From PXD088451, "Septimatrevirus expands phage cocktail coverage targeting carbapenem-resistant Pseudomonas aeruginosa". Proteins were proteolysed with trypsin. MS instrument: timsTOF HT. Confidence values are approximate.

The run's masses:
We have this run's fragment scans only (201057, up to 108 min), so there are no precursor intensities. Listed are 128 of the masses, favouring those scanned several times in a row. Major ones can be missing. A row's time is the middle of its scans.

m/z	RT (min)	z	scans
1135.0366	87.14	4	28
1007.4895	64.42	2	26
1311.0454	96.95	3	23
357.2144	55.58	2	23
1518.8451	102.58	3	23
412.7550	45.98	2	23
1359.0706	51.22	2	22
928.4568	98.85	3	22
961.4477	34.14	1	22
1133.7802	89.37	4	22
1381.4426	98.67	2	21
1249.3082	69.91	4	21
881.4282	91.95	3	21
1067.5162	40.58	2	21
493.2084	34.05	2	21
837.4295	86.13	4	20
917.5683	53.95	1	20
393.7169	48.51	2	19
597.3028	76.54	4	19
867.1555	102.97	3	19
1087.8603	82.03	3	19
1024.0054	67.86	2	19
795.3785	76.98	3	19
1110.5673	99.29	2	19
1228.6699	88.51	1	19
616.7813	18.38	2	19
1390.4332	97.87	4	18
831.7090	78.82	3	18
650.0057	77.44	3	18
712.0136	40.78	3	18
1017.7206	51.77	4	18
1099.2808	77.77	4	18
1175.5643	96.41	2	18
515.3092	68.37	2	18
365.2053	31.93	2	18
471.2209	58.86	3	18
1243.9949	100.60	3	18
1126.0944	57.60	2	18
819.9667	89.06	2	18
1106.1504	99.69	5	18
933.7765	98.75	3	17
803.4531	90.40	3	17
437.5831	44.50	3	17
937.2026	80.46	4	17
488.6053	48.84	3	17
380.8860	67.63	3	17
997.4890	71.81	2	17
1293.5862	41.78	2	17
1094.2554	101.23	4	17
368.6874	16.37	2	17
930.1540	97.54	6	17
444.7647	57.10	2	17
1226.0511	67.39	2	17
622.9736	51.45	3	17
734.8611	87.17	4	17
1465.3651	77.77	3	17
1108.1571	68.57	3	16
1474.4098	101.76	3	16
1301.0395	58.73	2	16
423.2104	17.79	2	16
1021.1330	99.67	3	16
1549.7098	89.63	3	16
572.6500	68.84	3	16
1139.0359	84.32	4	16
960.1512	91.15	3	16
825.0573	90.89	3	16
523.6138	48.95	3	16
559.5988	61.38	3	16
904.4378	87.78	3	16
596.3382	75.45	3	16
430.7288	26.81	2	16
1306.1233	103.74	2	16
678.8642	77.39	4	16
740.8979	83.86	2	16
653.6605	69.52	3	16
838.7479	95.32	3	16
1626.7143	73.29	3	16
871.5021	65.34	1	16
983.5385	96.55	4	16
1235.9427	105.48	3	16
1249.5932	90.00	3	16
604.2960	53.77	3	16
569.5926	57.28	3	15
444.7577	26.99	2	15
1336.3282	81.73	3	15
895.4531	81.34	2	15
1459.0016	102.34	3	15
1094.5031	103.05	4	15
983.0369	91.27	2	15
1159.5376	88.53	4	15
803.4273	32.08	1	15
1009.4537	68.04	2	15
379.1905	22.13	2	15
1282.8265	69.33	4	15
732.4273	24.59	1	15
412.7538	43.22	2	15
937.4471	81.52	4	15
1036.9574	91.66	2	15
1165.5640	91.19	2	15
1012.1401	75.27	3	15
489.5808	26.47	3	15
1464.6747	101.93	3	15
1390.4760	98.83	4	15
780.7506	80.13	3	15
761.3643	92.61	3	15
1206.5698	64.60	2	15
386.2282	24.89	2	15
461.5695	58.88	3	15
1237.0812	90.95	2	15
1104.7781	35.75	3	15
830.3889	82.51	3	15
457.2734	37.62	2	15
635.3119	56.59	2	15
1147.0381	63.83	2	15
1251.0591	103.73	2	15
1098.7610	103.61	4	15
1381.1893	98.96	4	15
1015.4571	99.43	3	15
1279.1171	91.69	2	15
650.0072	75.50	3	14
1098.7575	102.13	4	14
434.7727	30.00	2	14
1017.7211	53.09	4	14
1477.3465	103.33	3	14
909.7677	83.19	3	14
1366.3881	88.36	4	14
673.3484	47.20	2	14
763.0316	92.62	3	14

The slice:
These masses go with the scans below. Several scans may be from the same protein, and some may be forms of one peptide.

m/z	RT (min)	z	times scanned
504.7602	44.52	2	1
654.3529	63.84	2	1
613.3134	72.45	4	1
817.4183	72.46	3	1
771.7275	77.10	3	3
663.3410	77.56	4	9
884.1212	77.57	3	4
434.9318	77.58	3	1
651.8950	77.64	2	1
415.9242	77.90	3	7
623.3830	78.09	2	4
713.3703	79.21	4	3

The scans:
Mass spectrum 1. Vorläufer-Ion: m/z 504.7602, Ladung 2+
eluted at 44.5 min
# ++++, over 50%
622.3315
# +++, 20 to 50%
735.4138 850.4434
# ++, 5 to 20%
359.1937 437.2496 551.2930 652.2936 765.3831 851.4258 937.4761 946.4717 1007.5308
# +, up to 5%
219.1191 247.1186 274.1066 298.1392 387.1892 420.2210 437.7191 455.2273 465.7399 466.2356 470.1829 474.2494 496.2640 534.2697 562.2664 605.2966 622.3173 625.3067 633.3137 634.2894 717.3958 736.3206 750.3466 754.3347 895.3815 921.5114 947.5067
Ranking:
#1 ASDIANYVR	confident
From: Phage protein (A0A6M4B7G0, Pseudomonas phage Epa15)
Peak assignments: b3 = 274.1066 | a4 = 359.1937 | b4 = 387.1892 | y3-NH3 = 420.2210 | y3 = 437.2496 | y4-NH3 = 534.2697 | y4 = 551.2930 | y5-NH3 = 605.2966 | y5 = 622.3315 | y6 = 735.4138 | y7 = 850.4434 | y8 = 937.4761

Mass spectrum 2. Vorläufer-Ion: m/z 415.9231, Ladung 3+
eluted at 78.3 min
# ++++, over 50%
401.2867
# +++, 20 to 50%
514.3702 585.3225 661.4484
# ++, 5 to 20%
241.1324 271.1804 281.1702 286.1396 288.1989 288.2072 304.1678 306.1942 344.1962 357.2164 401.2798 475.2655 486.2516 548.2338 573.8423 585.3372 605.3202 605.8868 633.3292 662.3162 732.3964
Ranking:
#1 VKELDFLILR	confident
From: Phage protein (A0A6M4B7G0, Pseudomonas phage Epa15)
Peak assignments: y2-NH3 = 271.1804 | y2 = 288.1989 | b3 = 357.2164 | y3 = 401.2867 | int. KELD = 486.2516 | y4 = 514.3702 | y9(2+) = 573.8423 | b5 = 585.3225 | y5 = 661.4484 | b6 = 732.3964

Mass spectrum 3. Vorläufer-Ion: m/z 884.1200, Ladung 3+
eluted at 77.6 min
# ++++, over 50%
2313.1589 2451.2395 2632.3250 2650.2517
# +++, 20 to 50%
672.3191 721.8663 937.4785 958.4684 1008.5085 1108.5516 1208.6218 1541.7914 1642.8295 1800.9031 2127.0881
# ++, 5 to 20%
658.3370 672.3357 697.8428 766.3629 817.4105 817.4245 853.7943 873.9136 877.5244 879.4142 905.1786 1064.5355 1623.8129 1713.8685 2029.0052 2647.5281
Ranking:
#1 SLHWQNPEITHVVTASDIANYVR	confident
From: Phage protein (A0A6M4B7G0, Pseudomonas phage Epa15)
Peak assignments: b11(2+) = 672.3357 | b12(2+) = 721.8663 | b6 = 766.3629 | y21(3+) = 817.4105 | y8 = 937.4785 | b17(2+) = 958.4684 | y9 = 1008.5085 | y11 = 1208.6218 | b13 = 1541.7914 | b14 = 1642.8295 | b15 = 1713.8685 | b16 = 1800.9031 | b18 = 2029.0052 | y19 = 2127.0881 | y20 = 2313.1589

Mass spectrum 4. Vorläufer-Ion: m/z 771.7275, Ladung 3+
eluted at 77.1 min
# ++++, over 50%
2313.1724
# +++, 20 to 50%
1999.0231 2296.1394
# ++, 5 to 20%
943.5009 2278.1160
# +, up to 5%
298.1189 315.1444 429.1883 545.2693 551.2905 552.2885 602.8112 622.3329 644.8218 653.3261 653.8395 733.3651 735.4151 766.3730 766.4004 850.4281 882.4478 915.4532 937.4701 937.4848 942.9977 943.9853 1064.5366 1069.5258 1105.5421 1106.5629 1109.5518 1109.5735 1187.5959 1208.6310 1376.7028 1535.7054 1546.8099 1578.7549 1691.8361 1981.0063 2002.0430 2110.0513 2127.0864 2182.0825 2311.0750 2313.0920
Relative to scan 3, this peptide measures about 337.18 Da lighter. Recurring here: scan 3's y8, y11 and y19. Shifted by that mass: that scan's b6 to 429.1883 (b3 here), b15 to 1376.7028 (b12 here), b18 to 1691.8361 (b15 here).
Ranking:
#1 WQNPEITHVVTASDIANYVR	confident
From: Phage protein (A0A6M4B7G0, Pseudomonas phage Epa15)
Peak assignments: b2-NH3 = 298.1189 | b2 = 315.1444 | b3 = 429.1883 | y4 = 551.2905 | b10(2+) = 602.8112 | y5 = 622.3329 | b11-NH3(2+) = 644.8218 | b11(2+) = 653.3261 | y6 = 735.4151 | y7 = 850.4281 | y8 = 937.4701 | y17(2+) = 942.9977 | y17(2+) M+1 = 943.5009 | b9 = 1105.5421 | y10 = 1109.5518 | b10-NH3 = 1187.5959 | y11 = 1208.6310 | b12 = 1376.7028 | b14 = 1578.7549 | b15 = 1691.8361 | y18-H2O = 1981.0063 | y18 = 1999.0231 | y19-NH3 = 2110.0513 | y19 = 2127.0864 | parent = 2313.1724

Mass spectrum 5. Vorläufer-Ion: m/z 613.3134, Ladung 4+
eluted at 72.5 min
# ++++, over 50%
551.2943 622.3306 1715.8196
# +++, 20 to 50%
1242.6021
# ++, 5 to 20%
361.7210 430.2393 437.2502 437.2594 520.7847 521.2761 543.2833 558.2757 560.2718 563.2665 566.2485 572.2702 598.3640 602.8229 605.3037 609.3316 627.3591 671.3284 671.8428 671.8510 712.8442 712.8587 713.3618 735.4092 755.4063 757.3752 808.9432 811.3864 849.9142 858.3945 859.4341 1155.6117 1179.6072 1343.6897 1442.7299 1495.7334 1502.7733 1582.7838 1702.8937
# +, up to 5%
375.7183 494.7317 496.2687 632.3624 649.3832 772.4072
Compared with scan 4, the neutral mass is about 137.06 Da heavier. Recurring here: scan 4's y4, y5 and y6. Shifted by that mass, divided by the ion's charge: scan 4's b3 to 566.2485 (b4 here), b9 to 1242.6021 (b10 here), b10(2+) to 671.3284 (b11(2+) here), b14 to 1715.8196 (b15 here).
Ranking:
#1 HWQNPEITHVVTASDIANYVR	confident
From: Phage protein (A0A6M4B7G0, Pseudomonas phage Epa15)
Peak assignments: y3 = 437.2502 | b8-H2O(2+) = 494.7317 | y4 = 551.2943 | b9-H2O(2+) = 563.2665 | b4 = 566.2485 | b9(2+) = 572.2702 | y5-NH3 = 605.3037 | y5 = 622.3306 | b11(2+) = 671.3284 | b12-H2O(2+) = 712.8587 | b12-NH3(2+) = 713.3618 | y6 = 735.4092 | b13(2+) = 757.3752 | b15(2+) = 858.3945 | b10 = 1242.6021 | b12 = 1442.7299 | b13-H2O = 1495.7334 | b14-H2O = 1582.7838 | b15 = 1715.8196

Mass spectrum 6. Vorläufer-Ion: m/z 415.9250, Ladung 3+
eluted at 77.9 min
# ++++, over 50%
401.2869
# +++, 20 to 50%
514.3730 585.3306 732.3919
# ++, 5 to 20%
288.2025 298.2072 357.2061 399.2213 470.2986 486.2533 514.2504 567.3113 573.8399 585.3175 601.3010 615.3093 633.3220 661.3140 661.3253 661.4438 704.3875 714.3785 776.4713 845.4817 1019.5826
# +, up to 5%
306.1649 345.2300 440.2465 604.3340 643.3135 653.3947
The same precursor as scan 2 and at about the same time. Shared peaks include that scan's b5, b6, y2, y3, y4, y5 and y9(2+).
Ranking:
#1 VKELDFLILR	confident
From: Phage protein (A0A6M4B7G0, Pseudomonas phage Epa15)
Peak assignments: y2 = 288.2025 | b3 = 357.2061 | y3 = 401.2869 | b4 = 470.2986 | int. KELD = 486.2533 | y4 = 514.3730 | b5-H2O = 567.3113 | y9(2+) = 573.8399 | b5 = 585.3306 | y5 = 661.4438 | b6-H2O = 714.3785 | b6 = 732.3919 | y6 = 776.4713 | b7 = 845.4817

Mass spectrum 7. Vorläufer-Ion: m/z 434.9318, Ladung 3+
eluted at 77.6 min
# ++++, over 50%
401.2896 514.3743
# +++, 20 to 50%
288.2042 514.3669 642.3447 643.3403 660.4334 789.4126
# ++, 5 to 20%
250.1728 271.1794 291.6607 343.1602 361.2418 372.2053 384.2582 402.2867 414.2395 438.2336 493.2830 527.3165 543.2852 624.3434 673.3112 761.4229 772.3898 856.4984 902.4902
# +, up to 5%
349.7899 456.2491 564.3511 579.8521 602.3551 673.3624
Relative to scan 6, the neutral mass is about 57.02 Da heavier. The peaks in common include scan 6's y2, y3 and y4. Moved by the same mass, divided by the ion's charge: that scan's b4 to 527.3165, b5 to 642.3447, b6 to 789.4126, b7 to 902.4902, y9(2+) to 602.3551.
Ranking:
#1 VK[Carbamidomethyl]ELDFLILR	tentative
#2 [Carbamidomethyl]-VKELDFLILR	doubtful
#3 VKE[Carbamidomethyl]LDFLILR	doubtful
Too few site-determining ions to place the modification firmly.
From: Phage protein (A0A6M4B7G0, Pseudomonas phage Epa15), if the peptide is right
Peak assignments (top candidate): y2-NH3 = 271.1794 | y2 = 288.2042 | y3-NH3 = 384.2582 | y3 = 401.2896 | b3 = 414.2395 | y4 = 514.3743 | b4 = 527.3165 | y9(2+) = 602.3551 | b5-H2O = 624.3434 | b5 = 642.3447 | a6 = 761.4229 | b6-NH3 = 772.3898 | b6 = 789.4126 | b7 = 902.4902

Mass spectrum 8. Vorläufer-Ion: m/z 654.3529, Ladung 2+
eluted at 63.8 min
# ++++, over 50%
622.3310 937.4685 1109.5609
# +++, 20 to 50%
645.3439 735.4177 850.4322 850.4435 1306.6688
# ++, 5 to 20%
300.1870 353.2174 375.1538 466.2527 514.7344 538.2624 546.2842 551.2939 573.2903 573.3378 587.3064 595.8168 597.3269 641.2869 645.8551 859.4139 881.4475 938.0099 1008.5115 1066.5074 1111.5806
Compared with scan 1, this peptide measures about 299.19 Da heavier. Recurring here: scan 1's y4, y5, y6, y7 and y8. Shifted by that mass: scan 1's b3 to 573.2903 (b6 here).
Ranking:
#1 VVTASDIANYVR	confident
From: Phage protein (A0A6M4B7G0, Pseudomonas phage Epa15)
Peak assignments: b4-H2O = 353.2174 | int. TASD = 375.1538 | y10-H2O(2+) = 546.2842 | y4 = 551.2939 | b6 = 573.2903 | y11-H2O(2+) = 595.8168 | y5 = 622.3310 | parent-H2O(2+) = 645.3439 | y6 = 735.4177 | y7 = 850.4435 | y8 = 937.4685 | y9 = 1008.5115 | y10 = 1109.5609

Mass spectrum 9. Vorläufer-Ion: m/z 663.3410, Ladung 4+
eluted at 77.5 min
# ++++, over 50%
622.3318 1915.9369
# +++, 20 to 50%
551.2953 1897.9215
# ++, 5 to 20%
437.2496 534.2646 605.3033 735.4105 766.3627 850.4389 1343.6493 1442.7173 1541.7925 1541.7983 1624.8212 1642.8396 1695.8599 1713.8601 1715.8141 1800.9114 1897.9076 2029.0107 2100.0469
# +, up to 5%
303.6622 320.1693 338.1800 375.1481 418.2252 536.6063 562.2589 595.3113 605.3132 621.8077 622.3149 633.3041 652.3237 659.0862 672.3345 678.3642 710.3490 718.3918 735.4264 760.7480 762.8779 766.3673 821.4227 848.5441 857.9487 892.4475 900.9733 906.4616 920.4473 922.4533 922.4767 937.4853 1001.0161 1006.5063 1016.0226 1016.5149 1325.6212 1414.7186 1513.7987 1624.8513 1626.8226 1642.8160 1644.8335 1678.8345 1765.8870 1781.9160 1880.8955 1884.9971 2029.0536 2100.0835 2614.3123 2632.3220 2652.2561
The same neutral mass as scan 3, in a different charge state and at about the same time. The peaks in common include that scan's b6, b11(2+), b13, b14, b15, b16, b18 and y8.
Ranking:
#1 SLHWQNPEITHVVTASDIANYVR	confident
From: Phage protein (A0A6M4B7G0, Pseudomonas phage Epa15)
Peak assignments: b3-H2O = 320.1693 | b3 = 338.1800 | y3 = 437.2496 | y4-NH3 = 534.2646 | y4 = 551.2953 | y5-NH3 = 605.3033 | y5 = 622.3318 | b5 = 652.3237 | parent-NH3(4+) = 659.0862 | b11(2+) = 672.3345 | y6-NH3 = 718.3918 | y6 = 735.4105 | b13-NH3(2+) = 762.8779 | b6 = 766.3627 | y15-NH3(2+) = 821.4227 | y7 = 850.4389 | b16-NH3(2+) = 892.4475 | y8-NH3 = 920.4473 | y8 = 937.4853 | b18-NH3(2+) = 1006.5063 | b11-H2O = 1325.6212 | b11 = 1343.6493 | a12 = 1414.7186 | b12 = 1442.7173 | a13 = 1513.7987 | b13 = 1541.7925 | b14-H2O = 1624.8212 | b14 = 1642.8396 | b15-H2O = 1695.8599 | b15 = 1713.8601 | b16 = 1800.9114 | y17 = 1884.9971 | b17-H2O = 1897.9215 | b17 = 1915.9369 | b18 = 2029.0107 | b19 = 2100.0469

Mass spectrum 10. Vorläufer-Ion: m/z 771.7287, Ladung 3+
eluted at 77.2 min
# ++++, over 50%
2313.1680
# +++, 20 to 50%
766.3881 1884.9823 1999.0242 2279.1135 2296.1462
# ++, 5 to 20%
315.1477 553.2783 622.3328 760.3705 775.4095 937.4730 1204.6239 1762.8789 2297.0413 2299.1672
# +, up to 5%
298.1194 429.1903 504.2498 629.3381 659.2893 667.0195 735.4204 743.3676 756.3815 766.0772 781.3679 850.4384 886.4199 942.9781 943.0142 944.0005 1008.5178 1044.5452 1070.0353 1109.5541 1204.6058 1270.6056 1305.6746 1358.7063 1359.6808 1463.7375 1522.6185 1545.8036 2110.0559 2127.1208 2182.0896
Same precursor as scan 4 and at about the same time. Shared peaks include scan 4's y5, y6, y7, y8, y10, y17(2+), y18 and y19.
Ranking:
#1 WQNPEITHVVTASDIANYVR	confident
From: Phage protein (A0A6M4B7G0, Pseudomonas phage Epa15)
Peak assignments: b2-NH3 = 298.1194 | b2 = 315.1477 | b3 = 429.1903 | b9(2+) = 553.2783 | y5 = 622.3328 | y18(3+) = 667.0195 | y6 = 735.4204 | b14-NH3(2+) = 781.3679 | y7 = 850.4384 | y8 = 937.4730 | y17(2+) = 942.9781 | y9 = 1008.5178 | b19(2+) = 1070.0353 | y10 = 1109.5541 | b10 = 1204.6058 | b11 = 1305.6746 | b12-H2O = 1358.7063 | b12-NH3 = 1359.6808 | b13 = 1463.7375 | y14 = 1545.8036 | b16 = 1762.8789 | y17 = 1884.9823 | y18 = 1999.0242 | y19-NH3 = 2110.0559 | y19 = 2127.1208 | parent = 2313.1680

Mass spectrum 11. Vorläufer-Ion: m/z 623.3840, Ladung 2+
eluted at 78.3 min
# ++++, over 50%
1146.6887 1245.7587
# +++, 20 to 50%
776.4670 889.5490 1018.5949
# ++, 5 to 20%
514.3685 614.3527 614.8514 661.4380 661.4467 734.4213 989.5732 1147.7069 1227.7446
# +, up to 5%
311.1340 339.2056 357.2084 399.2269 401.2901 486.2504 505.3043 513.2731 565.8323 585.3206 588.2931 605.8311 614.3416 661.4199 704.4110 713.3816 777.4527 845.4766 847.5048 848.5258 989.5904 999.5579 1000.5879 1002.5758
The same neutral mass as scan 6, at another charge and at about the same time. The peaks in common include scan 6's b3, b5, b7, y3, y4, y5 and y6.
Ranking:
#1 VKELDFLILR	confident
From: Phage protein (A0A6M4B7G0, Pseudomonas phage Epa15)
Peak assignments: b3-H2O = 339.2056 | b3 = 357.2084 | y3 = 401.2901 | y4 = 514.3685 | b5 = 585.3206 | y5 = 661.4380 | y6 = 776.4670 | b7 = 845.4766 | y7 = 889.5490 | y8-H2O = 1000.5879 | y8 = 1018.5949 | y9 = 1146.6887 | parent = 1245.7587

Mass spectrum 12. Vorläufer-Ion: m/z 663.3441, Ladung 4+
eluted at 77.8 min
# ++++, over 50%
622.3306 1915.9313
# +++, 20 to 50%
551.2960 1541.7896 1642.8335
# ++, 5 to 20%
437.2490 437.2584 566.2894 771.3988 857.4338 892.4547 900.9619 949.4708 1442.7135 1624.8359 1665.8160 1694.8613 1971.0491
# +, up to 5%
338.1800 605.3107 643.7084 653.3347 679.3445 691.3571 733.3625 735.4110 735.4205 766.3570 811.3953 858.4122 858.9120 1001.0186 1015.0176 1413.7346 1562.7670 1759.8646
Same neutral mass as scan 3, at another charge and at about the same time. Shared peaks include scan 3's b6, b13 and b14.
Ranking:
#1 SLHWQNPEITHVVTASDIANYVR	confident
From: Phage protein (A0A6M4B7G0, Pseudomonas phage Epa15)
Peak assignments: b3 = 338.1800 | y3 = 437.2490 | y4 = 551.2960 | y5-NH3 = 605.3107 | y5 = 622.3306 | y6 = 735.4110 | b6 = 766.3570 | b13(2+) = 771.3988 | b15(2+) = 857.4338 | b16-NH3(2+) = 892.4547 | b16(2+) = 900.9619 | b17-H2O(2+) = 949.4708 | b18(2+) = 1015.0176 | b12 = 1442.7135 | b13 = 1541.7896 | b14-H2O = 1624.8359 | b14 = 1642.8335 | b17 = 1915.9313

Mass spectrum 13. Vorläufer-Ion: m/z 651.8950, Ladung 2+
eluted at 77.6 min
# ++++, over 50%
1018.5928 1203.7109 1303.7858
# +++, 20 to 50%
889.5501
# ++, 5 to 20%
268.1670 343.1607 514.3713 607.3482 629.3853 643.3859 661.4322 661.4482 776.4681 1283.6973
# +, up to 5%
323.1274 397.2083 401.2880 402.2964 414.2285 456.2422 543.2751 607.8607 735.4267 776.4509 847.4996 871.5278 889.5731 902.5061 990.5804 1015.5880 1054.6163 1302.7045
Against scan 11, this peptide measures about 57.02 Da heavier. Shared peaks include that scan's y3, y4, y6, y7 and y8. Moved by the same mass: scan 11's b7 to 902.5061, y9 to 1203.7109.
Ranking:
#1 VK[Carbamidomethyl]ELDFLILR	leaning
From: Phage protein (A0A6M4B7G0, Pseudomonas phage Epa15), if the peptide is right
Peak assignments: b2-NH3 = 268.1670 | b3-NH3 = 397.2083 | y3 = 401.2880 | y4 = 514.3713 | int. K[Carbamidomethyl]ELD = 543.2751 | parent-NH3(2+) = 643.3859 | y6 = 776.4681 | y7 = 889.5501 | b7 = 902.5061 | b8 = 1015.5880 | y8 = 1018.5928 | y9 = 1203.7109

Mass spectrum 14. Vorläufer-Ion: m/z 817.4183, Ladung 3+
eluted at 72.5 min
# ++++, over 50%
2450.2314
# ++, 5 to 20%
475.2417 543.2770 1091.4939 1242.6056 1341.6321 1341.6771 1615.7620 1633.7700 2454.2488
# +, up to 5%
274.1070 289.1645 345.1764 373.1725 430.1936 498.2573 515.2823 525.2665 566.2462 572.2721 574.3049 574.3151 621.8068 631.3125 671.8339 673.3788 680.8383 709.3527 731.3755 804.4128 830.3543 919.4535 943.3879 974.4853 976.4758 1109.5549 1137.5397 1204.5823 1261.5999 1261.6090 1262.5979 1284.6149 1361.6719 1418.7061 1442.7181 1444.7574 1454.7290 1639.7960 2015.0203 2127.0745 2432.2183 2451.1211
The same neutral mass as scan 5, at another charge and at about the same time. Shared peaks include scan 5's b4, b9(2+), b10 and b12.
Ranking:
#1 HWQNPEITHVVTASDIANYVR	fairly confident
From: Phage protein (A0A6M4B7G0, Pseudomonas phage Epa15)
Peak assignments: b4 = 566.2462 | b9(2+) = 572.2721 | b10(2+) = 621.8068 | y10 = 1109.5549 | b10 = 1242.6056 | b11 = 1341.6771 | b12 = 1442.7181 | y13 = 1444.7574 | y19 = 2127.0745 | parent = 2450.2314

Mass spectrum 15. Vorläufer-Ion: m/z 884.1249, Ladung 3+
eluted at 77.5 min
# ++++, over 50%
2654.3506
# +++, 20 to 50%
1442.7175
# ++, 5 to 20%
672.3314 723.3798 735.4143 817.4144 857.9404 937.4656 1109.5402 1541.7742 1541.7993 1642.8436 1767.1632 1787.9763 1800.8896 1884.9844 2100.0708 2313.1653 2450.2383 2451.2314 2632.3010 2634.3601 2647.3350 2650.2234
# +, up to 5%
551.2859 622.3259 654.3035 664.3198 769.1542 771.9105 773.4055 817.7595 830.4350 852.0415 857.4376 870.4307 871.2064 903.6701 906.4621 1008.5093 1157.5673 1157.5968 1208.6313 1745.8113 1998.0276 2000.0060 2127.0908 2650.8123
Same neutral mass as scan 12, at another charge and at about the same time. Recurring here: that scan's b12, b13, b14, b15(2+), y4, y5 and y6.
Ranking:
#1 SLHWQNPEITHVVTASDIANYVR	confident
From: Phage protein (A0A6M4B7G0, Pseudomonas phage Epa15)
Peak assignments: y4 = 551.2859 | y5 = 622.3259 | b11(2+) = 672.3314 | y6 = 735.4143 | y14(2+) = 773.4055 | y21(3+) = 817.4144 | b15(2+) = 857.4376 | b15(2+) M+1 = 857.9404 | y8 = 937.4656 | y9 = 1008.5093 | y10 = 1109.5402 | y11 = 1208.6313 | b12 = 1442.7175 | b13 = 1541.7742 | b14 = 1642.8436 | b16 = 1800.8896 | y17 = 1884.9844 | b19 = 2100.0708 | y19 = 2127.0908 | y20 = 2313.1653 | y21 = 2450.2383 | y21 M+1 = 2451.2314

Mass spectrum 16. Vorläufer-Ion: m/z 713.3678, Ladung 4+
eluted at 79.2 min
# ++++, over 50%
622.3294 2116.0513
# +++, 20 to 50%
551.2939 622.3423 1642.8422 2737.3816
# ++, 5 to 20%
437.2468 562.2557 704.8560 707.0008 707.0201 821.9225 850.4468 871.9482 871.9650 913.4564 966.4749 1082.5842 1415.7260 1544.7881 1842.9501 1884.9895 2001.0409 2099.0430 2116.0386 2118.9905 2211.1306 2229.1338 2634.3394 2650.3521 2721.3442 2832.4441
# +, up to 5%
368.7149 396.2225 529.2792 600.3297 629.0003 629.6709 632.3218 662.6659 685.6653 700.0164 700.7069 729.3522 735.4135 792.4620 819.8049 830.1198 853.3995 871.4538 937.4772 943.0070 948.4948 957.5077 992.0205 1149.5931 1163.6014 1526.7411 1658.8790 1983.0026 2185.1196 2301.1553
Compared with scan 15, this peptide measures about 200.09 Da heavier. Recurring here: that scan's y4, y5, y6, y8 and y17. Moved by the same mass: scan 15's b12 to 1642.8422 (b14 here), b14 to 1842.9501 (b16 here), y21 to 2650.3521 (y23 here).
Ranking:
#1 ISSLHWQNPEITHVVTASDIANYVR	confident
From: Phage protein (A0A6M4B7G0, Pseudomonas phage Epa15)
Peak assignments: y3 = 437.2468 | y4 = 551.2939 | y5 = 622.3294 | y17(3+) = 629.0003 | y6 = 735.4135 | b14(2+) = 821.9225 | y7 = 850.4468 | b15(2+) = 871.4538 | b15(2+) M+1 = 871.9482 | b16-NH3(2+) = 913.4564 | y8 = 937.4772 | y17(2+) = 943.0070 | b17-H2O(2+) = 948.4948 | b17(2+) = 957.5077 | b8 = 966.4749 | b18-H2O(2+) = 992.0205 | b13-NH3 = 1526.7411 | b14 = 1642.8422 | y15 = 1658.8790 | b16 = 1842.9501 | y17 = 1884.9895 | b18-H2O = 1983.0026 | b18 = 2001.0409 | b19-NH3 = 2099.0430 | b19 = 2116.0513 | b20-H2O = 2211.1306 | b20 = 2229.1338 | y23 = 2650.3521 | y24 = 2737.3816

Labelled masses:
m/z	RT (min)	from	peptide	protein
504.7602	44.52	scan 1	ASDIANYVR	Phage protein (A0A6M4B7G0)
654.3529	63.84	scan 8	VVTASDIANYVR	Phage protein (A0A6M4B7G0)
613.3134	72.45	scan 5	HWQNPEITHVVTASDIANYVR	Phage protein (A0A6M4B7G0)
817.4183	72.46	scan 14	HWQNPEITHVVTASDIANYVR	Phage protein (A0A6M4B7G0)
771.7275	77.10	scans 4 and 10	WQNPEITHVVTASDIANYVR	Phage protein (A0A6M4B7G0)
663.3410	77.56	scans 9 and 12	SLHWQNPEITHVVTASDIANYVR	Phage protein (A0A6M4B7G0)
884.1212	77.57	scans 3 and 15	SLHWQNPEITHVVTASDIANYVR	Phage protein (A0A6M4B7G0)
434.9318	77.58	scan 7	VK[Carbamidomethyl]ELDFLILR (uncertain)	Phage protein (A0A6M4B7G0), if the peptide is right
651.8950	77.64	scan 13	VK[Carbamidomethyl]ELDFLILR (uncertain)	Phage protein (A0A6M4B7G0), if the peptide is right
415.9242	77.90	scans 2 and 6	VKELDFLILR	Phage protein (A0A6M4B7G0)
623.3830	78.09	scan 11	VKELDFLILR	Phage protein (A0A6M4B7G0)
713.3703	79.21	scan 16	ISSLHWQNPEITHVVTASDIANYVR	Phage protein (A0A6M4B7G0)

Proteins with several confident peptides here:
- Scans 1, 2, 3, 4, 5, 6, 8, 9, 10, 11, 12, 14, 15 and 16: 7 peptides of Phage protein (A0A6M4B7G0, Pseudomonas phage Epa15). These scans cover residues 89-113 and 125-134 of its 183 residues. Scans 7 and 13 may belong here too.